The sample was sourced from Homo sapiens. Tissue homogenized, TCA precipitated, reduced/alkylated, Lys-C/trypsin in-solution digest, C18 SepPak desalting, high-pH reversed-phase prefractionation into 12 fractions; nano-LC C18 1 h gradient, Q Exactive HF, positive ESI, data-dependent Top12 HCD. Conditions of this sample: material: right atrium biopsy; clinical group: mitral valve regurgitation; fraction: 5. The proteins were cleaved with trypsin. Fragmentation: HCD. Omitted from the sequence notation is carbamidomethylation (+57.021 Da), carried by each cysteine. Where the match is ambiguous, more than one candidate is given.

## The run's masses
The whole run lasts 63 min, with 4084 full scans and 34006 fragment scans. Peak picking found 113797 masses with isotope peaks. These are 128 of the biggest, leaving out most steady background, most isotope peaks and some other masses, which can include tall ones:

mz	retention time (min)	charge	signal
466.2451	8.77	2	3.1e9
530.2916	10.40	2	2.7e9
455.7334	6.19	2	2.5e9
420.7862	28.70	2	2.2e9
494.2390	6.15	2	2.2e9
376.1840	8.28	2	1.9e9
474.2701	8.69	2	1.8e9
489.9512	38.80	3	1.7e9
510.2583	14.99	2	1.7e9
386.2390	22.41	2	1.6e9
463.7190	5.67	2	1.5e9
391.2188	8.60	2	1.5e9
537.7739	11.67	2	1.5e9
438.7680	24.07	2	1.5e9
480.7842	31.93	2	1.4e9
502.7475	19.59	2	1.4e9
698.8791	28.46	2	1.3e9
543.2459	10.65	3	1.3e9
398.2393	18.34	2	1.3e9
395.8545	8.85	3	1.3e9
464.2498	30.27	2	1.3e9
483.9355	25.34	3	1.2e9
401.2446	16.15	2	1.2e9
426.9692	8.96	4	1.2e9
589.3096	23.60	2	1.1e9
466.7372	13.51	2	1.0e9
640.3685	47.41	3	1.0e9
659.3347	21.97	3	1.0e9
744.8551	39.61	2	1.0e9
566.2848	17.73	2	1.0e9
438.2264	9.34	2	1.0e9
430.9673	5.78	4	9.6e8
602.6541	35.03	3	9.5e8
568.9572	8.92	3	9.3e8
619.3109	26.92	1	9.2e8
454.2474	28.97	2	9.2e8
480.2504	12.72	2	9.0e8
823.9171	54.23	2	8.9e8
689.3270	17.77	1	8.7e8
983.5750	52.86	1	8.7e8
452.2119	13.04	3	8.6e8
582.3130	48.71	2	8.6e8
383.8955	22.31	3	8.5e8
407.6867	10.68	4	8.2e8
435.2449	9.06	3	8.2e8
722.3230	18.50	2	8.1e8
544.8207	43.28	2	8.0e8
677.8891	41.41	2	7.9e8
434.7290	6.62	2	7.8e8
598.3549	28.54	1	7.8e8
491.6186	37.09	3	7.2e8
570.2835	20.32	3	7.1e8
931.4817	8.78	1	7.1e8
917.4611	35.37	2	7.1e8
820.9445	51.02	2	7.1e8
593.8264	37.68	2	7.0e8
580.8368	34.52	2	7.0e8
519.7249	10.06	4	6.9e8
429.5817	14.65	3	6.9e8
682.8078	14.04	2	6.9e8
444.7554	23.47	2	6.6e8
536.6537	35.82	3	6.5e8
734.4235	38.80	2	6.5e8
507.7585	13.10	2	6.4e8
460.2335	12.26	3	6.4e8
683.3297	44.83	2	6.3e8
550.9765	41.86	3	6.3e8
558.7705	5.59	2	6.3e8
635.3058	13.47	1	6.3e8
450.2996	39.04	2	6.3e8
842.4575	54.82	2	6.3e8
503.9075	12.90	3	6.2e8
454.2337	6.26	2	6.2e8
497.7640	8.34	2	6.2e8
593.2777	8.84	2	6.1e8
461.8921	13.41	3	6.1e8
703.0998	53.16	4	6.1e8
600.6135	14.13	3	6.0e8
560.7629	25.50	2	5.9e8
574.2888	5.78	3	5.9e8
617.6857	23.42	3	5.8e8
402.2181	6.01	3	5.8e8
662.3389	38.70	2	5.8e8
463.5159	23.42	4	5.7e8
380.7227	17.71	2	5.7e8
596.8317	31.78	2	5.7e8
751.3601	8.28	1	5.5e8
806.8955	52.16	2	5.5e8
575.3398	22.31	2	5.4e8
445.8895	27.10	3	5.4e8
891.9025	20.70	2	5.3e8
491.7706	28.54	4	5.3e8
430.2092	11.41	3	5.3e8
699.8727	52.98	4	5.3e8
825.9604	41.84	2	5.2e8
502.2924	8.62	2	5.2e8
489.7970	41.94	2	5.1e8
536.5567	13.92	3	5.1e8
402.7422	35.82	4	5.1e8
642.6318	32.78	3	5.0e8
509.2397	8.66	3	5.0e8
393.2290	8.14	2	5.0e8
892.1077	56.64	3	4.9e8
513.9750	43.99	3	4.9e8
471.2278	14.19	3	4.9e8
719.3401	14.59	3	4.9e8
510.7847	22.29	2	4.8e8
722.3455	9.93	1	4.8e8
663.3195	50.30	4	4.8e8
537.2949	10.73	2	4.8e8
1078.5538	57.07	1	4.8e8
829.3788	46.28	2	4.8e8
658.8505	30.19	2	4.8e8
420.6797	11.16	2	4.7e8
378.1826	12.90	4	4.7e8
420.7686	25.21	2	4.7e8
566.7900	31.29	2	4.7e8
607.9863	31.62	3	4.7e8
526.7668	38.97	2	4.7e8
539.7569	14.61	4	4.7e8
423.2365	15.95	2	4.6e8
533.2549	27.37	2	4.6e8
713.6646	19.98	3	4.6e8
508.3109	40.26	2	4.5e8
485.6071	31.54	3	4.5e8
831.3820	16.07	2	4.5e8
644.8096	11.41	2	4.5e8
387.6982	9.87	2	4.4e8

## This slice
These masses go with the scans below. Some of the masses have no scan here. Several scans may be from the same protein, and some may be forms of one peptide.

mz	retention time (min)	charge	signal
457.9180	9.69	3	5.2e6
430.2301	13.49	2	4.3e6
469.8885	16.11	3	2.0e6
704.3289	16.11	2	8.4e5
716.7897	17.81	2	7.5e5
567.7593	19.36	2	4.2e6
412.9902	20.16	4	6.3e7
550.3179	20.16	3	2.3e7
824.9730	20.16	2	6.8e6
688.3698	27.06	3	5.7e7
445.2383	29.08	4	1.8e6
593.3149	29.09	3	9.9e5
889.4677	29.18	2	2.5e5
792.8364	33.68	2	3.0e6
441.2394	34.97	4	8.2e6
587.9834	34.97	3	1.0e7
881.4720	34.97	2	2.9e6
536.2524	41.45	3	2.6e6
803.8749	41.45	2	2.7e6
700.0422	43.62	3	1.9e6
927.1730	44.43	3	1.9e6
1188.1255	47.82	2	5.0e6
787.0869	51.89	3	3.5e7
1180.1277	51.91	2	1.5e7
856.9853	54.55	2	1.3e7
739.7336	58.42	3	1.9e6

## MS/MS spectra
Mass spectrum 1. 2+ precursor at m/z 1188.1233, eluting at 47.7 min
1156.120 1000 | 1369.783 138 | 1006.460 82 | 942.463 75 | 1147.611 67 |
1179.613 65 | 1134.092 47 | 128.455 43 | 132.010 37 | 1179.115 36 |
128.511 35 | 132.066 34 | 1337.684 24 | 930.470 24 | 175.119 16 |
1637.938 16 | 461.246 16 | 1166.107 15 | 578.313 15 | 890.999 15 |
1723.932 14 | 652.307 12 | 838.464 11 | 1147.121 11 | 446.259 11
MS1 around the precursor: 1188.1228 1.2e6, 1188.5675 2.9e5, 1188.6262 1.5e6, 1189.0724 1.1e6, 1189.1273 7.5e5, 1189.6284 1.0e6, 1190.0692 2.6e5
Best match: RIGQPTLLLYVDAGPETM[+15.9949]TQR (0.60) or other (0.40)
From: Adenylate kinase isoenzyme 1 (AK1, P00568), if the peptide is right
Fragment ions:
175.12 → y1
652.31 → y5
1006.46 → y9
1369.78 → b12
1723.93 → b16
942.46 → y9-CH4SO
1156.12 → p-CH4SO^2
1179.12 → p-H2O^2
1179.61 → p-NH3^2

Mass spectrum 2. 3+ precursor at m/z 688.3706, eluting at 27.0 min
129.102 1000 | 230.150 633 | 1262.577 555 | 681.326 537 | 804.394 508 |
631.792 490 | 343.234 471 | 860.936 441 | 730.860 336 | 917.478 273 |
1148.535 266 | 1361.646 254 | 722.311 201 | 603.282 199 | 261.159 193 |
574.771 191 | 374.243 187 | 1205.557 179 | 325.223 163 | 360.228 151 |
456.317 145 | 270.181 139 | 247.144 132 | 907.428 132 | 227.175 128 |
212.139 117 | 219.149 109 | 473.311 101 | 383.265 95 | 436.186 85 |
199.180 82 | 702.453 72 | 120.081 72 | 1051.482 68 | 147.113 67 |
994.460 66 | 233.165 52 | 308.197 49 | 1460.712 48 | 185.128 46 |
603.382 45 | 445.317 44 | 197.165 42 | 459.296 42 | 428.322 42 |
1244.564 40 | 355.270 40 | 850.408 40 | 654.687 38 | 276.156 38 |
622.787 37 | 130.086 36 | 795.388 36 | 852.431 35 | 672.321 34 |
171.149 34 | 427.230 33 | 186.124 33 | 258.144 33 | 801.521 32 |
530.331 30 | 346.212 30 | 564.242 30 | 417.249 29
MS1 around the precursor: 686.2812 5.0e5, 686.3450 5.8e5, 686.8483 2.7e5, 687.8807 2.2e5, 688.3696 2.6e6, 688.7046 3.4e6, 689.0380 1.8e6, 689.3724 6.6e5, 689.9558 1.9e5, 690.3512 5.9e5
Best match: TKIIFVVGGPGSGKGTQCEK (0.99)
From: Adenylate kinase isoenzyme 1 (AK1, P00568)
Fragment ions:
147.11 → y1
276.16 → y2
436.19 → y3
564.24 → y4
722.31 → y6
850.41 → y7
907.43 → y8
994.46 → y9
1051.48 → y10
1148.54 → y11
574.77 → y11^2
1205.56 → y12
603.28 → y12^2
1262.58 → y13
631.79 → y13^2
1361.65 → y14
681.33 → y14^2
1460.71 → y15
730.86 → y15^2
804.39 → y16^2
860.94 → y17^2
917.48 → y18^2
654.69 → y19^3
230.15 → b2
343.23 → b3
456.32 → b4
603.38 → b5
702.45 → b6
801.52 → b7
129.10 → y1-H2O
130.09 → y1-NH3
258.14 → y2-H2O
1244.56 → y13-H2O
622.79 → y13-H2O^2
672.32 → y14-H2O^2
795.39 → y16-H2O^2
852.43 → y17-NH3^2
212.14 → b2-H2O
325.22 → b3-H2O
428.32 → a4
186.12 → int GK
199.18 → int II-CO
219.15 → int FV-CO
227.18 → int II
233.17 → int IF-CO
247.14 → int FV
261.16 → int IF
346.21 → int FVV
355.27 → int KII
360.23 → int IFV
374.24 → int IIF
427.23 → int PGSGK
459.30 → int IFVV
473.31 → int IIFV
120.08 → Imm-F

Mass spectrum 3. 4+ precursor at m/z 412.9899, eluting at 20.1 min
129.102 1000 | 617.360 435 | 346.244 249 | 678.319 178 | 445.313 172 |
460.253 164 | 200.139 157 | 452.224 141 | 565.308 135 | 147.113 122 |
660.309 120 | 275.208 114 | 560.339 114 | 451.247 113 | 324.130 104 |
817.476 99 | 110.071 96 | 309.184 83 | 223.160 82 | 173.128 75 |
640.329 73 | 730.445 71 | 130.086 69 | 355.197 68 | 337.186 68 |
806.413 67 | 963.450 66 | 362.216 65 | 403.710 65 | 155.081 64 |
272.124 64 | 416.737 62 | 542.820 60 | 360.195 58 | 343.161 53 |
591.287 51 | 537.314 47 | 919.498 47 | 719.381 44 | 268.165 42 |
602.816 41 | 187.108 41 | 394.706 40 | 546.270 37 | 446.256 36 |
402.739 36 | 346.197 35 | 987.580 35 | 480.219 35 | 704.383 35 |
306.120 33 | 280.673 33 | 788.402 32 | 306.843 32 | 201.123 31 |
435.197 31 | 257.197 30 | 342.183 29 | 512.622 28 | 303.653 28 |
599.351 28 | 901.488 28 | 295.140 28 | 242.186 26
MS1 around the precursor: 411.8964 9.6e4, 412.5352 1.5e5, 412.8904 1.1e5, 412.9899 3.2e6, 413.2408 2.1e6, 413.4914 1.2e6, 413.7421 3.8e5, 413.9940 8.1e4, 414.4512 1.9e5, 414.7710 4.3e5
Best match: IKGEHPGLSIGDVAKK (0.99)
From: High mobility group protein B1 (HMGB1, P09429) (or a close relative)
Fragment ions:
147.11 → y1
275.21 → y2
346.24 → y3
445.31 → y4
223.16 → y4^2
560.34 → y5
280.67 → y5^2
617.36 → y6
309.18 → y6^2
730.45 → y7
817.48 → y8
987.58 → y10
542.82 → y11^2
362.22 → y11^3
704.38 → y14^2
512.62 → y15^3
242.19 → b2
565.31 → b5
719.38 → b7
360.20 → b7^2
416.74 → b8^2
919.50 → b9
460.25 → b9^2
602.82 → b12^2
129.10 → y1-H2O
130.09 → y1-NH3
257.20 → y2-H2O
599.35 → y6-H2O
901.49 → b9-H2O
451.25 → b9-H2O^2
537.31 → a5
155.08 → int PG
173.13 → int LS-CO
200.14 → int AK
201.12 → int LS
268.17 → int PGL
272.12 → int GDV
306.12 → int GEH-H2O
324.13 → int GEH
343.16 → int GDVA
355.20 → int PGLS
452.22 → int KGEH
110.07 → Imm-H

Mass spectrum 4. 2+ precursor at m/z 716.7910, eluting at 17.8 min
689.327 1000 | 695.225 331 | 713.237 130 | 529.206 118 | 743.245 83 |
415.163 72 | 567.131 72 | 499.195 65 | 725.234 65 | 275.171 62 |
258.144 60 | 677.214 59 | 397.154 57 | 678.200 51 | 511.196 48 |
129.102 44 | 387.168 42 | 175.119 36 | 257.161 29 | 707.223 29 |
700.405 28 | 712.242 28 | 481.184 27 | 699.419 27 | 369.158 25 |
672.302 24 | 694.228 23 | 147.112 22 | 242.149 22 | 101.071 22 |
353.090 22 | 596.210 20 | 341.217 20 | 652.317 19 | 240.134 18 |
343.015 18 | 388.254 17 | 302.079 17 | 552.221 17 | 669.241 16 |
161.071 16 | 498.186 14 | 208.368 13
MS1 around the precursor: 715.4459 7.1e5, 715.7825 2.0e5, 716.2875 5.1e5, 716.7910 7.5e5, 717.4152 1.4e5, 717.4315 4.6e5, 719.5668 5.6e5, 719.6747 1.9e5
Best match: no confident match

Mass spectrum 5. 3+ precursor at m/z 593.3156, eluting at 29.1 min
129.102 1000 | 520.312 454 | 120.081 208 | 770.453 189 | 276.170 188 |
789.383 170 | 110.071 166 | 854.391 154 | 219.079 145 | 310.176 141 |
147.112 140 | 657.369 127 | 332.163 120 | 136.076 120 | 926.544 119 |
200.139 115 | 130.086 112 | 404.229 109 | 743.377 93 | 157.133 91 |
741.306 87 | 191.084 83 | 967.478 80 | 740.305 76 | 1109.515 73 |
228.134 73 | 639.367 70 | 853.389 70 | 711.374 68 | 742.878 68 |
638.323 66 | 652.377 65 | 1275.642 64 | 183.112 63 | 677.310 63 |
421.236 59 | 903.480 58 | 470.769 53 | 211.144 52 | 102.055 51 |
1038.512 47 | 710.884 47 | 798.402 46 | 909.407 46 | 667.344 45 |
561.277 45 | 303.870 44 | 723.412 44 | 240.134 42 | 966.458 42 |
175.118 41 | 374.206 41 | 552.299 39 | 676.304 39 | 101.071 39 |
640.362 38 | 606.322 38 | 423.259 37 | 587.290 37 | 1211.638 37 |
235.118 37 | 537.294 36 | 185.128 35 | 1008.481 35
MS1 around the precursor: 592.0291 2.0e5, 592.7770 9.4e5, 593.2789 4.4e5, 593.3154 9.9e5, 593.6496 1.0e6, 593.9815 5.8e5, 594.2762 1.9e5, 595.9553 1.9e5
Best match: FKQVSDM[+15.9949]GVIHPLYK (0.99)
From: Beta-sarcoglycan (SGCB, Q16585)
Fragment ions:
147.11 → y1
310.18 → y2
423.26 → y3
520.31 → y4
657.37 → y5
770.45 → y6
926.54 → y8
537.29 → y9^2
1275.64 → y11
638.32 → y11^2
276.17 → b2
404.23 → b3
909.41 → b8
1008.48 → b9
129.10 → y1-H2O
130.09 → y1-NH3
1211.64 → y11-CH4SO
606.32 → y11-CH4SO^2
742.88 → y13-H2O^2
743.38 → y13-NH3^2
200.14 → int QV-CO
211.14 → int PL
228.13 → int QV
235.12 → int HP
374.21 → int PLY
101.07 → Imm-Q
110.07 → Imm-H
120.08 → Imm-F
136.08 → Imm-Y

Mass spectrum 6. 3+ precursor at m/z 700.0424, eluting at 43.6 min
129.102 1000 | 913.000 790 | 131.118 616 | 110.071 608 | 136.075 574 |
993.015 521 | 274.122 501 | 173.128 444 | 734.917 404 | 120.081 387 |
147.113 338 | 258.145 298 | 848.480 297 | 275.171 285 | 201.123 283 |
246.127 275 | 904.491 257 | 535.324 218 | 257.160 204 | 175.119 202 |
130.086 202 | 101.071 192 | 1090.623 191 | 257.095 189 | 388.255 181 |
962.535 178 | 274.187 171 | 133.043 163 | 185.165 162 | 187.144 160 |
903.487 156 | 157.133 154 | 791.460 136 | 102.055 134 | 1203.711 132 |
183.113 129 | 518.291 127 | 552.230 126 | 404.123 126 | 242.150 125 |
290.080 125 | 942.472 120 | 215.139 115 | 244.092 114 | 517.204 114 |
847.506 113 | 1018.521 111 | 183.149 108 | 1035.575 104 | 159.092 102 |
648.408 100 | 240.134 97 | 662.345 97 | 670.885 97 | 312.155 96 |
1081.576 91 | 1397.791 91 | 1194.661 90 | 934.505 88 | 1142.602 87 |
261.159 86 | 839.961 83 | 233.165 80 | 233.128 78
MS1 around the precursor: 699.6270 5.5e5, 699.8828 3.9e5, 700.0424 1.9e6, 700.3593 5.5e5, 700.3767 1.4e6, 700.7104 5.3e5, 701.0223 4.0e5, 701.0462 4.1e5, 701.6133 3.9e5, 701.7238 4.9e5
Best match: LCENIAGHLKDAQIFIQK (0.75) or LCENIAGHLKDAQLFIQK (0.20)
The sequence fits with Ile and with Leu.
From: Catalase (CAT, P04040)
Fragment ions, assuming the first:
147.11 → y1
275.17 → y2
388.26 → y3
535.32 → y4
648.41 → y5
847.51 → y7
962.54 → y8
1090.62 → y9
1203.71 → y10
670.89 → y11^2
1397.79 → y12
734.92 → y13^2
791.46 → y14^2
848.48 → y15^2
913.00 → y16^2
993.02 → y17^2
662.35 → y17^3
274.12 → b2
517.20 → b4
129.10 → y1-H2O
130.09 → y1-NH3
257.16 → y2-H2O
258.15 → y2-NH3
839.96 → y15-NH3^2
904.49 → y16-NH3^2
246.13 → a2
233.17 → int IF-CO
242.15 → int QI
244.09 → int EN
261.16 → int IF
290.08 → int CE
404.12 → int CEN
101.07 → Imm-Q
102.06 → Imm-E
110.07 → Imm-H
120.08 → Imm-F
133.04 → Imm-C(cam)

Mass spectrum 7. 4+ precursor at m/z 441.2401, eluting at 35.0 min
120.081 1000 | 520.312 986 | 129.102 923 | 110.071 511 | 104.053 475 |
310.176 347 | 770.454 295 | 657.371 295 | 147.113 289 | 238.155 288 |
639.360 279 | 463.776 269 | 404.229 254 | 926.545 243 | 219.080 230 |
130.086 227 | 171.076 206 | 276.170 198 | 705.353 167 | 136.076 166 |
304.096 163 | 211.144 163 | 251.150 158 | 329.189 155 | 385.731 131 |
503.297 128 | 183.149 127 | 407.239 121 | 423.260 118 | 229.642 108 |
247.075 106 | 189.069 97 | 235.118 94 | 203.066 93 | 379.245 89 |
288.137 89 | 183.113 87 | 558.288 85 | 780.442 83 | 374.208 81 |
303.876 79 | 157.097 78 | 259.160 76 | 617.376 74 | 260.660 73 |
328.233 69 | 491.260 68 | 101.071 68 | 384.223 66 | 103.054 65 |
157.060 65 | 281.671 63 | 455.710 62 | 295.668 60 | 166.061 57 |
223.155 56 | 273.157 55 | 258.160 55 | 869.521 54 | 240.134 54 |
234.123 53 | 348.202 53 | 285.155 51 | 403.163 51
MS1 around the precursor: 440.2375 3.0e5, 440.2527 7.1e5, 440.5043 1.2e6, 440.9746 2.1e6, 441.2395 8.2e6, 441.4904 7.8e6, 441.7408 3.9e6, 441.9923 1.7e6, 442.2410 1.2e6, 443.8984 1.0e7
Compared with scan 5, this peptide measures about 15.99 Da lighter. Shared peaks include scan 5's b3, y1, y2, y3, y4, y5, y6 and y8.
Best match: FKQVSDMGVIHPLYK (0.99)
From: Beta-sarcoglycan (SGCB, Q16585)
Fragment ions:
147.11 → y1
310.18 → y2
423.26 → y3
520.31 → y4
260.66 → y4^2
657.37 → y5
329.19 → y5^2
770.45 → y6
385.73 → y6^2
869.52 → y7
926.55 → y8
463.78 → y8^2
276.17 → b2
404.23 → b3
503.30 → b4
295.67 → b5^2
705.35 → b6
129.10 → y1-H2O
130.09 → y1-NH3
258.16 → b2-H2O
157.10 → int GV
183.15 → int PL-CO
189.07 → int MG
203.07 → int SD
211.14 → int PL
219.08 → int DM-CO
223.16 → int IH-CO
235.12 → int HP
247.08 → int DM
251.15 → int IH
288.14 → int MGV
304.10 → int DMG
348.20 → int IHP
374.21 → int PLY
403.16 → int DMGV
407.24 → int GVIH
101.07 → Imm-Q
104.05 → Imm-M
110.07 → Imm-H
120.08 → Imm-F
136.08 → Imm-Y

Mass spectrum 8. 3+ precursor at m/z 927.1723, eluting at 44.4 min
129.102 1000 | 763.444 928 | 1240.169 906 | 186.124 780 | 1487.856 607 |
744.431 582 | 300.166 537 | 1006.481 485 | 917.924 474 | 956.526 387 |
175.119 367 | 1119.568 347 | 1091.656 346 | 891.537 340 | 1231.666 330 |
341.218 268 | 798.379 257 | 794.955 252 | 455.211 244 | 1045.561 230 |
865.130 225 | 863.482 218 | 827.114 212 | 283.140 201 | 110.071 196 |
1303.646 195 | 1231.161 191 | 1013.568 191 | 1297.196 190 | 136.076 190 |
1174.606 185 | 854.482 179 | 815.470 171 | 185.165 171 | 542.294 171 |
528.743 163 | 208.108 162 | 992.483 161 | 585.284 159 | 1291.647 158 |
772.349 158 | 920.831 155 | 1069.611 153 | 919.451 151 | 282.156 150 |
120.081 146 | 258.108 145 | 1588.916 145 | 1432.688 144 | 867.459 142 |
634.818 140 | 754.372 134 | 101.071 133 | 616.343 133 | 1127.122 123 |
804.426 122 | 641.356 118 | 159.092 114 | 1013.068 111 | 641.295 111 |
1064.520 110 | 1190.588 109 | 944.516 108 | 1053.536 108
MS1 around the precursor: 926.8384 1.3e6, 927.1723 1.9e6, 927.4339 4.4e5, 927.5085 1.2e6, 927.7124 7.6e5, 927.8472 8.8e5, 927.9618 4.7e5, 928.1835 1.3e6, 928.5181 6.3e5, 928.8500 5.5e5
Best match: GKNPEDLIWHTPEGISIKPLYSKR selected as M+1 (0.99)
From: Methylmalonyl-CoA mutase, mitochondrial (MMUT, P22033)
Fragment ions:
175.12 → y1
763.44 → y6
891.54 → y7
1091.66 → y9
1487.86 → y13
744.43 → y13^2
1588.92 → y14
794.96 → y14^2
863.48 → y15^2
956.53 → y16^2
1013.07 → y17^2
1069.61 → y18^2
1127.12 → y19^2
1240.17 → y21^2
827.11 → y21^3
1297.20 → y22^2
865.13 → y22^3
186.12 → b2
300.17 → b3
641.30 → b6
754.37 → b7
867.46 → b8
1053.54 → b9
1190.59 → b10
1291.65 → b11
854.48 → y15-H2O^2
1231.16 → y21-H2O^2
1231.67 → y21-NH3^2
282.16 → b3-H2O
283.14 → b3-NH3
920.83 → p-H2O^3
455.21 → int PEDL
110.07 → Imm-H
136.08 → Imm-Y
159.09 → Imm-W
1013.57 → y17^2 13C

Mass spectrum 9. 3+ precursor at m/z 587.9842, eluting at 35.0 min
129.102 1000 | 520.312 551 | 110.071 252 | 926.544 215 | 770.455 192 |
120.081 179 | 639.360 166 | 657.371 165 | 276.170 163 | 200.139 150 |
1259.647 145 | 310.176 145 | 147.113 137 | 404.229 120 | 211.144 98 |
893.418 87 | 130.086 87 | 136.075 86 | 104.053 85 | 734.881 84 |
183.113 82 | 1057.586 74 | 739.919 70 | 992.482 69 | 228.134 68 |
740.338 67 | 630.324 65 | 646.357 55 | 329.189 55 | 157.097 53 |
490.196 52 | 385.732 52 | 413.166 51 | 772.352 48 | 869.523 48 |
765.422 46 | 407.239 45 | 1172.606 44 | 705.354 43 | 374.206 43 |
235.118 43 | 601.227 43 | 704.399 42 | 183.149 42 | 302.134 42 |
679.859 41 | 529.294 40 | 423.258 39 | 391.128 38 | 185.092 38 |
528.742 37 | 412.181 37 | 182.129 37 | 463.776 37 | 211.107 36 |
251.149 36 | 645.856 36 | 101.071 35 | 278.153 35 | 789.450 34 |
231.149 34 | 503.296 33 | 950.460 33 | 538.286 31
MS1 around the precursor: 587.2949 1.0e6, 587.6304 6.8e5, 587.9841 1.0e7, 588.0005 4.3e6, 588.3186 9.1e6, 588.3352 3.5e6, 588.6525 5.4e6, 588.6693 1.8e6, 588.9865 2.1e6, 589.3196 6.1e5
The same neutral mass as scan 7, in a different charge state and at about the same time. Recurring here: scan 7's y4, y5, y5^2, y6, y6^2, y7, y8 and y8^2.
Best match: FKQVSDMGVIHPLYK (0.99)
From: Beta-sarcoglycan (SGCB, Q16585)
Fragment ions:
147.11 → y1
310.18 → y2
423.26 → y3
520.31 → y4
657.37 → y5
329.19 → y5^2
770.46 → y6
385.73 → y6^2
869.52 → y7
926.54 → y8
463.78 → y8^2
1057.59 → y9
529.29 → y9^2
1172.61 → y10
1259.65 → y11
630.32 → y11^2
679.86 → y12^2
276.17 → b2
404.23 → b3
503.30 → b4
705.35 → b6
893.42 → b8
992.48 → b9
129.10 → y1-H2O
130.09 → y1-NH3
734.88 → y13-H2O^2
157.10 → int GV
183.15 → int PL-CO
200.14 → int QV-CO
211.14 → int PL
228.13 → int QV
235.12 → int HP
251.15 → int IH
302.13 → int VSD
374.21 → int PLY
391.13 → int SDMG
407.24 → int GVIH
101.07 → Imm-Q
104.05 → Imm-M
110.07 → Imm-H
120.08 → Imm-F
136.08 → Imm-Y

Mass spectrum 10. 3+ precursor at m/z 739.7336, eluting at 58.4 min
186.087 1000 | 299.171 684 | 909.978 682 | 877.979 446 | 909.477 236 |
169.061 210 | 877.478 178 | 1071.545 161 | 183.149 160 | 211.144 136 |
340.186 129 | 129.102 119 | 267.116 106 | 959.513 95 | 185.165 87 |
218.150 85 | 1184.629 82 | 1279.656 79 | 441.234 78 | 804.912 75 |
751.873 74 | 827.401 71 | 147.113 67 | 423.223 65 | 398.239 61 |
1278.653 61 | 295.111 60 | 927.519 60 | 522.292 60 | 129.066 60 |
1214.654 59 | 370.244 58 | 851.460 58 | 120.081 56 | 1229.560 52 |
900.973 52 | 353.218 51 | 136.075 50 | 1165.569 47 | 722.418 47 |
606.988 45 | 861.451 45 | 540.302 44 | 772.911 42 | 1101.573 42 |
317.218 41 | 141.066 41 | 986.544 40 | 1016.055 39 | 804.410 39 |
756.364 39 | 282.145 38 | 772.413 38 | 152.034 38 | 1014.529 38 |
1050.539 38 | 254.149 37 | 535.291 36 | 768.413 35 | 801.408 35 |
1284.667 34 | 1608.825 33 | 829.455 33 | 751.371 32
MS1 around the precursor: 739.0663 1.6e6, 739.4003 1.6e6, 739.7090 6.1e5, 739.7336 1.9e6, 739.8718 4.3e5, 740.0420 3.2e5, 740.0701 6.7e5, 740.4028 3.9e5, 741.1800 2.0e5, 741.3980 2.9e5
Best match: GQLVPLETVLDMLRDAM[+15.9949]VAK selected as M+2 (0.70) or GQLVPLETVLDM[+15.9949]LRDAMVAK selected as M+2 (0.30)
The peaks do not settle the modification site.
From: Adenylate kinase isoenzyme 1 (AK1, P00568)
Fragment ions, assuming the first:
147.11 → y1
218.15 → y2
317.22 → y3
535.29 → y5
1050.54 → y9
1165.57 → y10
1278.65 → y11
804.41 → y14^2
909.48 → y16^2
186.09 → b2
299.17 → b3
398.24 → b4
129.10 → y1-H2O
986.54 → y9-CH4SO
1101.57 → y10-CH4SO
1214.65 → y11-CH4SO
772.41 → y14-CH4SO^2
877.48 → y16-CH4SO^2
900.97 → y16-NH3^2
169.06 → b2-NH3
282.15 → b3-NH3
1279.66 → b12-NH3
370.24 → a4
183.15 → int PL-CO
211.14 → int PL
340.19 → int PLE
441.23 → int PLET
540.30 → int PLETV
772.91 → y14-CH4SO^2 13C
804.91 → y14^2 13C
877.98 → y16-CH4SO^2 13C
909.98 → y16^2 13C

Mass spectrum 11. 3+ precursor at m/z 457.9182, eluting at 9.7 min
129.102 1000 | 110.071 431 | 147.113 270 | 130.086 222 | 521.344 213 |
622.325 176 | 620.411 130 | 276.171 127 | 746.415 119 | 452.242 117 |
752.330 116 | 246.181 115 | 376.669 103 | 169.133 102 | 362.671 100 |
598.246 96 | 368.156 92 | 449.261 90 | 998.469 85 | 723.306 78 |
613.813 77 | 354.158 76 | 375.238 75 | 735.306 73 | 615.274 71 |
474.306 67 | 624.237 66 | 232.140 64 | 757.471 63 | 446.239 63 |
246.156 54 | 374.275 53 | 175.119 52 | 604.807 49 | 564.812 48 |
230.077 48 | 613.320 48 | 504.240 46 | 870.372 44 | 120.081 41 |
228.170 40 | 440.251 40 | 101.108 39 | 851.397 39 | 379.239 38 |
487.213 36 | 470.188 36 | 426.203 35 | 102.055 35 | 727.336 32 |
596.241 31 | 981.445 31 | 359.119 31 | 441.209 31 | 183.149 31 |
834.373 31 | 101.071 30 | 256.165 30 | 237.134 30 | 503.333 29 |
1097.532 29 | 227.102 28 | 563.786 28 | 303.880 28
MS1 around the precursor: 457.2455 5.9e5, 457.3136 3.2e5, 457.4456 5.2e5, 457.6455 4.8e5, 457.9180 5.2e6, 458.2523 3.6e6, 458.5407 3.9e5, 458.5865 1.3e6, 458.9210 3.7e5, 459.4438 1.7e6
Best match: KDNEQHVFKVK (0.99)
From: Complement factor B (CFB, P00751)
Fragment ions:
147.11 → y1
246.18 → y2
374.28 → y3
521.34 → y4
620.41 → y5
757.47 → y6
379.24 → y6^2
564.81 → y9^2
622.33 → y10^2
487.21 → b4
615.27 → b5
752.33 → b6
376.67 → b6^2
851.40 → b7
426.20 → b7^2
998.47 → b8
563.79 → b9^2
613.32 → b10^2
129.10 → y1-H2O
130.09 → y1-NH3
228.17 → y2-H2O
503.33 → y4-H2O
613.81 → y10-NH3^2
227.10 → b2-NH3
470.19 → b4-NH3
598.25 → b5-NH3
735.31 → b6-NH3
368.16 → b6-NH3^2
834.37 → b7-NH3
981.45 → b8-NH3
604.81 → b10-NH3^2
101.11 → a1
452.24 → p-NH3^3
230.08 → int DN
237.13 → int HV
276.17 → int FK
359.12 → int DNE
375.24 → int VFK
474.31 → int VFKV
101.07 → Imm-Q
102.06 → Imm-E
110.07 → Imm-H
120.08 → Imm-F

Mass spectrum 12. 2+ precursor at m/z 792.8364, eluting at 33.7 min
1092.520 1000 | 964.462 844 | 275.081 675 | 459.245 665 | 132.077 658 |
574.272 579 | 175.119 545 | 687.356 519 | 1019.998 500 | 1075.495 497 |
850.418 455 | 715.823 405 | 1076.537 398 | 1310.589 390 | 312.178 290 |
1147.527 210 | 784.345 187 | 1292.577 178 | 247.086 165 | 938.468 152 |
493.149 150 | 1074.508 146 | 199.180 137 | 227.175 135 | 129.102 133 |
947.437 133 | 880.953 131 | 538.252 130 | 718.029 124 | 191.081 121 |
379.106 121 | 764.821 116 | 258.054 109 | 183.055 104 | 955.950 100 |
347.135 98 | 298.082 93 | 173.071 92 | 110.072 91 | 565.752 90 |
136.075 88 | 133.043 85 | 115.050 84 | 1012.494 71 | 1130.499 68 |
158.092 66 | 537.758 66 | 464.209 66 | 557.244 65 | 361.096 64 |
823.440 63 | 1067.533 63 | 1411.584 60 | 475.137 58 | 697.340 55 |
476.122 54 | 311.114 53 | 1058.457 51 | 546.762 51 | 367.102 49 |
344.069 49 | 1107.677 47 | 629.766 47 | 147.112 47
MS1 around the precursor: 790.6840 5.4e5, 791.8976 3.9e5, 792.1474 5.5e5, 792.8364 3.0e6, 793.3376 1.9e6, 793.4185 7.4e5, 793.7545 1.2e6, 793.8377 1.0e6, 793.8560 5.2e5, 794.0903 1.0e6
Best match: no reliable match

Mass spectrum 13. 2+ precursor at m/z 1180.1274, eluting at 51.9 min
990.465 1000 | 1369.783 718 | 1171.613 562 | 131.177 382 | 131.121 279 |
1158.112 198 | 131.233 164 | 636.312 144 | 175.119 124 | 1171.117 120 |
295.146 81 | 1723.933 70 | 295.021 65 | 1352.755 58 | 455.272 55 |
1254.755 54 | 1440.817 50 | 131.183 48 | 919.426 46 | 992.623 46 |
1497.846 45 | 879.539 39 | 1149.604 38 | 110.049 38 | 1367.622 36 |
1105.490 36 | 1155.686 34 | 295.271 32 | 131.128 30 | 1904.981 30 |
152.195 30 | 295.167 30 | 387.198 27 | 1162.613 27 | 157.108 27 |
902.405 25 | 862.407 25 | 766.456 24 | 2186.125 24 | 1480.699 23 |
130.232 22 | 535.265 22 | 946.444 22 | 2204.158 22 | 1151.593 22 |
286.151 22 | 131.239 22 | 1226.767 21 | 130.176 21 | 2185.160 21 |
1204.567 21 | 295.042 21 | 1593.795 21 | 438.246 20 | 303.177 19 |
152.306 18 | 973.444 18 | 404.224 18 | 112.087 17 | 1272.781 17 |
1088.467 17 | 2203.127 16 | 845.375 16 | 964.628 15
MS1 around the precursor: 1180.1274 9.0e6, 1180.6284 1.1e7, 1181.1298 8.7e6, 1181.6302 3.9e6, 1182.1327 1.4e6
Best match: RIGQPTLLLYVDAGPETMTQR (0.99)
From: Adenylate kinase isoenzyme 1 (AK1, P00568)
Fragment ions:
175.12 → y1
303.18 → y2
404.22 → y3
535.27 → y4
636.31 → y5
862.41 → y7
919.43 → y8
990.47 → y9
1105.49 → y10
1204.57 → y11
1367.62 → y12
1480.70 → y13
1593.80 → y14
1904.98 → y17
2203.13 → y20
455.27 → b4
766.46 → b7
879.54 → b8
992.62 → b9
1155.69 → b10
1254.76 → b11
1369.78 → b12
1440.82 → b13
1497.85 → b14
1723.93 → b16
157.11 → y1-H2O
286.15 → y2-NH3
387.20 → y3-NH3
845.38 → y7-NH3
902.41 → y8-NH3
973.44 → y9-NH3
1088.47 → y10-NH3
2186.13 → y20-NH3
438.25 → b4-NH3
1352.76 → b12-NH3
964.63 → a9
1226.77 → a11
1171.12 → p-H2O^2
1171.61 → p-NH3^2
112.09 → Imm-R-NH3

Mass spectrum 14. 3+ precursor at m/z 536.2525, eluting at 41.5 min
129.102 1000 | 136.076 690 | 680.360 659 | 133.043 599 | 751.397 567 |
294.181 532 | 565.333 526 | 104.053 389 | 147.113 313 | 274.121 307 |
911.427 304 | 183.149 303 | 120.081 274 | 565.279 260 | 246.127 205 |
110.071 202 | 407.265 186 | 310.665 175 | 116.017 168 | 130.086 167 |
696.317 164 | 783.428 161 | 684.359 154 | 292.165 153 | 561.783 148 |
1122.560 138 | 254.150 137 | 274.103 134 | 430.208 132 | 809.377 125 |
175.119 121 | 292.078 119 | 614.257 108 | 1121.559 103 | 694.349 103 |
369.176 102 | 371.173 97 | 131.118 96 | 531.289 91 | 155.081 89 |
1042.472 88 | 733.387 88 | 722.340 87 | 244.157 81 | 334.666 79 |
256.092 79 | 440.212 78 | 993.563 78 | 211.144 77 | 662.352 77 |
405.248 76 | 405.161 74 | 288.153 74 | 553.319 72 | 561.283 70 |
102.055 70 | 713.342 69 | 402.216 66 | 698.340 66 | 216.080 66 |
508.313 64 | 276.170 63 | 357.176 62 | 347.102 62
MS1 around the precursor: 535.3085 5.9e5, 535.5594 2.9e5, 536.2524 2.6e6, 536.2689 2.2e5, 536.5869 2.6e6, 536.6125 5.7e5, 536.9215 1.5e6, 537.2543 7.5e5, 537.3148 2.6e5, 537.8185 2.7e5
Best match: YKLCMCADGTLFK (0.99)
From: Beta-sarcoglycan (SGCB, Q16585)
Fragment ions:
147.11 → y1
294.18 → y2
407.27 → y3
508.31 → y4
565.33 → y5
680.36 → y6
751.40 → y7
911.43 → y8
1042.47 → y9
722.34 → y12^2
292.17 → b2
405.25 → b3
565.28 → b4
696.32 → b5
129.10 → y1-H2O
130.09 → y1-NH3
276.17 → y2-H2O
662.35 → y6-H2O
733.39 → y7-H2O
713.34 → y12-H2O^2
246.13 → int LC-CO
256.09 → int DGT-H2O
274.10 → int DGT
274.12 → int LC
292.08 → int CM
347.10 → int CAD
402.22 → int KLC
405.16 → int LCM
104.05 → Imm-M
120.08 → Imm-F
133.04 → Imm-C(cam)
136.08 → Imm-Y

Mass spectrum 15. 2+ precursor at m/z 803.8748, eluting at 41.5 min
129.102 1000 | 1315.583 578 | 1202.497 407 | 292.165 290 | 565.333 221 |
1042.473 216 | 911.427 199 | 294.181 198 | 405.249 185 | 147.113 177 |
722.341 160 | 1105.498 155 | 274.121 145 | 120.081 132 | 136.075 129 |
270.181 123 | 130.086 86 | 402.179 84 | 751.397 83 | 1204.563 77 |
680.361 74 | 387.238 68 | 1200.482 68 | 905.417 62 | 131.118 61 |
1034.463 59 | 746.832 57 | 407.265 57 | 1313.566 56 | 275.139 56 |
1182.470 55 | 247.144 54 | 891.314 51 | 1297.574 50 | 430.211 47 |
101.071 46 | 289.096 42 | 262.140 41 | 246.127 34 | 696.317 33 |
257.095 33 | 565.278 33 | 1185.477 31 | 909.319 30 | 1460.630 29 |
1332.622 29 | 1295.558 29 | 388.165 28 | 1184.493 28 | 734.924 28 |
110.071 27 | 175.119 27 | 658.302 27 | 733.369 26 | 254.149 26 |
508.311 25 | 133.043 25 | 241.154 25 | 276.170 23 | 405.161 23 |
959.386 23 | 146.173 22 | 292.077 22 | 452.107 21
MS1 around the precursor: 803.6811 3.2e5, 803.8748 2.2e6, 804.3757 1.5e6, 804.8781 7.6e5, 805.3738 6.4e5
The same neutral mass as scan 14, in a different charge state and at about the same time. The peaks in common include scan 14's y3, y4, y5, y6, y7, y8, y9 and y12^2.
Best match: YKLCMCADGTLFK (0.99)
From: Beta-sarcoglycan (SGCB, Q16585)
Fragment ions:
147.11 → y1
294.18 → y2
407.27 → y3
508.31 → y4
565.33 → y5
680.36 → y6
751.40 → y7
911.43 → y8
1042.47 → y9
1202.50 → y10
1315.58 → y11
722.34 → y12^2
292.17 → b2
405.25 → b3
565.28 → b4
696.32 → b5
1200.48 → b10
1313.57 → b11
1460.63 → b12
129.10 → y1-H2O
130.09 → y1-NH3
276.17 → y2-H2O
1184.49 → y10-H2O
1185.48 → y10-NH3
1297.57 → y11-H2O
275.14 → b2-NH3
387.24 → b3-H2O
1182.47 → b10-H2O
1295.56 → b11-H2O
246.13 → int LC-CO
274.12 → int LC
292.08 → int CM
405.16 → int LCM
452.11 → int CMC
120.08 → Imm-F
133.04 → Imm-C(cam)
136.08 → Imm-Y

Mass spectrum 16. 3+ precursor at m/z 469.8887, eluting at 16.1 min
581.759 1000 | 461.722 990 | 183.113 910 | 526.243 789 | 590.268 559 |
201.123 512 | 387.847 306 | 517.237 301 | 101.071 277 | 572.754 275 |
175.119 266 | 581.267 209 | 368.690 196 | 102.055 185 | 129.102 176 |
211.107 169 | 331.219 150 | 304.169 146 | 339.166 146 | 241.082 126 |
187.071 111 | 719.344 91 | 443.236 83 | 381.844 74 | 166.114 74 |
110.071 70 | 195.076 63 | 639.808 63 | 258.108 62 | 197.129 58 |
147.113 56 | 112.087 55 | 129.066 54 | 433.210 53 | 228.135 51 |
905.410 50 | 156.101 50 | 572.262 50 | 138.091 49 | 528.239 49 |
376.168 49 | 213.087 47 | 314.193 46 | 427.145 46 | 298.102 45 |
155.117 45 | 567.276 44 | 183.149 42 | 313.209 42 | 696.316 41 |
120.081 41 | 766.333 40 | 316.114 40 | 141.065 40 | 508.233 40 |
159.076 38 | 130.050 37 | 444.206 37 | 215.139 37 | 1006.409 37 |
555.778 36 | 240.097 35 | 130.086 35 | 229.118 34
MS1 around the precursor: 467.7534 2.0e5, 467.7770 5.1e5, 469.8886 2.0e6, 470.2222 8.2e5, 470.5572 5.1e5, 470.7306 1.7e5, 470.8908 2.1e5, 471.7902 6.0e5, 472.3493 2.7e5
Best match: EVQQ[+0.9840]GEEFERR (0.99)
From: Adenylate kinase isoenzyme 1 (AK1, P00568)
Fragment ions:
175.12 → y1
331.22 → y2
166.11 → y2^2
304.17 → y4^2
368.69 → y5^2
433.21 → y6^2
461.72 → y7^2
526.24 → y8^2
590.27 → y9^2
639.81 → y10^2
229.12 → b2
313.21 → y2-H2O
314.19 → y2-NH3
443.24 → y3-NH3
719.34 → y5-NH3
905.41 → y7-NH3
517.24 → y8-H2O^2
581.27 → y9-H2O^2
581.76 → y9-NH3^2
211.11 → b2-H2O
339.17 → b3-H2O
102.06 → a1
201.12 → a2
159.08 → int Q[+0.9840]G-CO
187.07 → int Q[+0.9840]G
228.14 → int VQ
258.11 → int QQ[+0.9840]
298.10 → int Q[+0.9840]GE-H2O
316.11 → int Q[+0.9840]GE
101.07 → Imm-Q
112.09 → Imm-R-NH3
120.08 → Imm-F

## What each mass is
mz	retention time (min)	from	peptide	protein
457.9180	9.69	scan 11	KDNEQHVFKVK	CFB
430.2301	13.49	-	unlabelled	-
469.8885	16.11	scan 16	EVQQ[+0.9840]GEEFERR	AK1
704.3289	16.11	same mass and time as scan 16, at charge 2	EVQQ[+0.9840]GEEFERR	AK1
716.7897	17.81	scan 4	unlabelled	-
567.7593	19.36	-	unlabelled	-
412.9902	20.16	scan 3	IKGEHPGLSIGDVAKK	HMGB1 (or a close relative)
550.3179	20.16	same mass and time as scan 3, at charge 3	IKGEHPGLSIGDVAKK	HMGB1 (or a close relative)
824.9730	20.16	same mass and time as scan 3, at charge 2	IKGEHPGLSIGDVAKK	HMGB1 (or a close relative)
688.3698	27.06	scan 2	TKIIFVVGGPGSGKGTQCEK	AK1
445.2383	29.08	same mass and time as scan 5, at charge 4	FKQVSDM[+15.9949]GVIHPLYK	SGCB
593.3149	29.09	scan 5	FKQVSDM[+15.9949]GVIHPLYK	SGCB
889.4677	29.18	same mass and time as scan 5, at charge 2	FKQVSDM[+15.9949]GVIHPLYK	SGCB
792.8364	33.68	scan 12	unlabelled	-
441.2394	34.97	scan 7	FKQVSDMGVIHPLYK	SGCB
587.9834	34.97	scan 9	FKQVSDMGVIHPLYK	SGCB
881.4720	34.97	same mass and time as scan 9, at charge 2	FKQVSDMGVIHPLYK	SGCB
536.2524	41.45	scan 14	YKLCMCADGTLFK	SGCB
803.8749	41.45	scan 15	YKLCMCADGTLFK	SGCB
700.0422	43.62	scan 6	LCENIAGHLKDAQIFIQK (I or L uncertain)	CAT
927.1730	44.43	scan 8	GKNPEDLIWHTPEGISIKPLYSKR selected as M+1	MMUT
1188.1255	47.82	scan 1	RIGQPTLLLYVDAGPETM[+15.9949]TQR (uncertain)	AK1, if the peptide is right
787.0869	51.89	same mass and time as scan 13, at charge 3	RIGQPTLLLYVDAGPETMTQR	AK1
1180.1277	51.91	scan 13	RIGQPTLLLYVDAGPETMTQR	AK1
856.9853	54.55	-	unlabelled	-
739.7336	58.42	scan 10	GQLVPLETVLDMLRDAM[+15.9949]VAK selected as M+2 (site uncertain)	AK1

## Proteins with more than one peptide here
- Scans 2, 10, 13 and 16: 4 peptides of Adenylate kinase isoenzyme 1 (AK1, P00568). These scans cover residues 8-27, 64-83 and 98-128 of its 194 residues. Scan 1 may belong here too.
- Scans 5, 7, 9, 14 and 15: 2 peptides of Beta-sarcoglycan (SGCB, Q16585). These scans cover residues 110-124 and 285-297 of its 318 residues.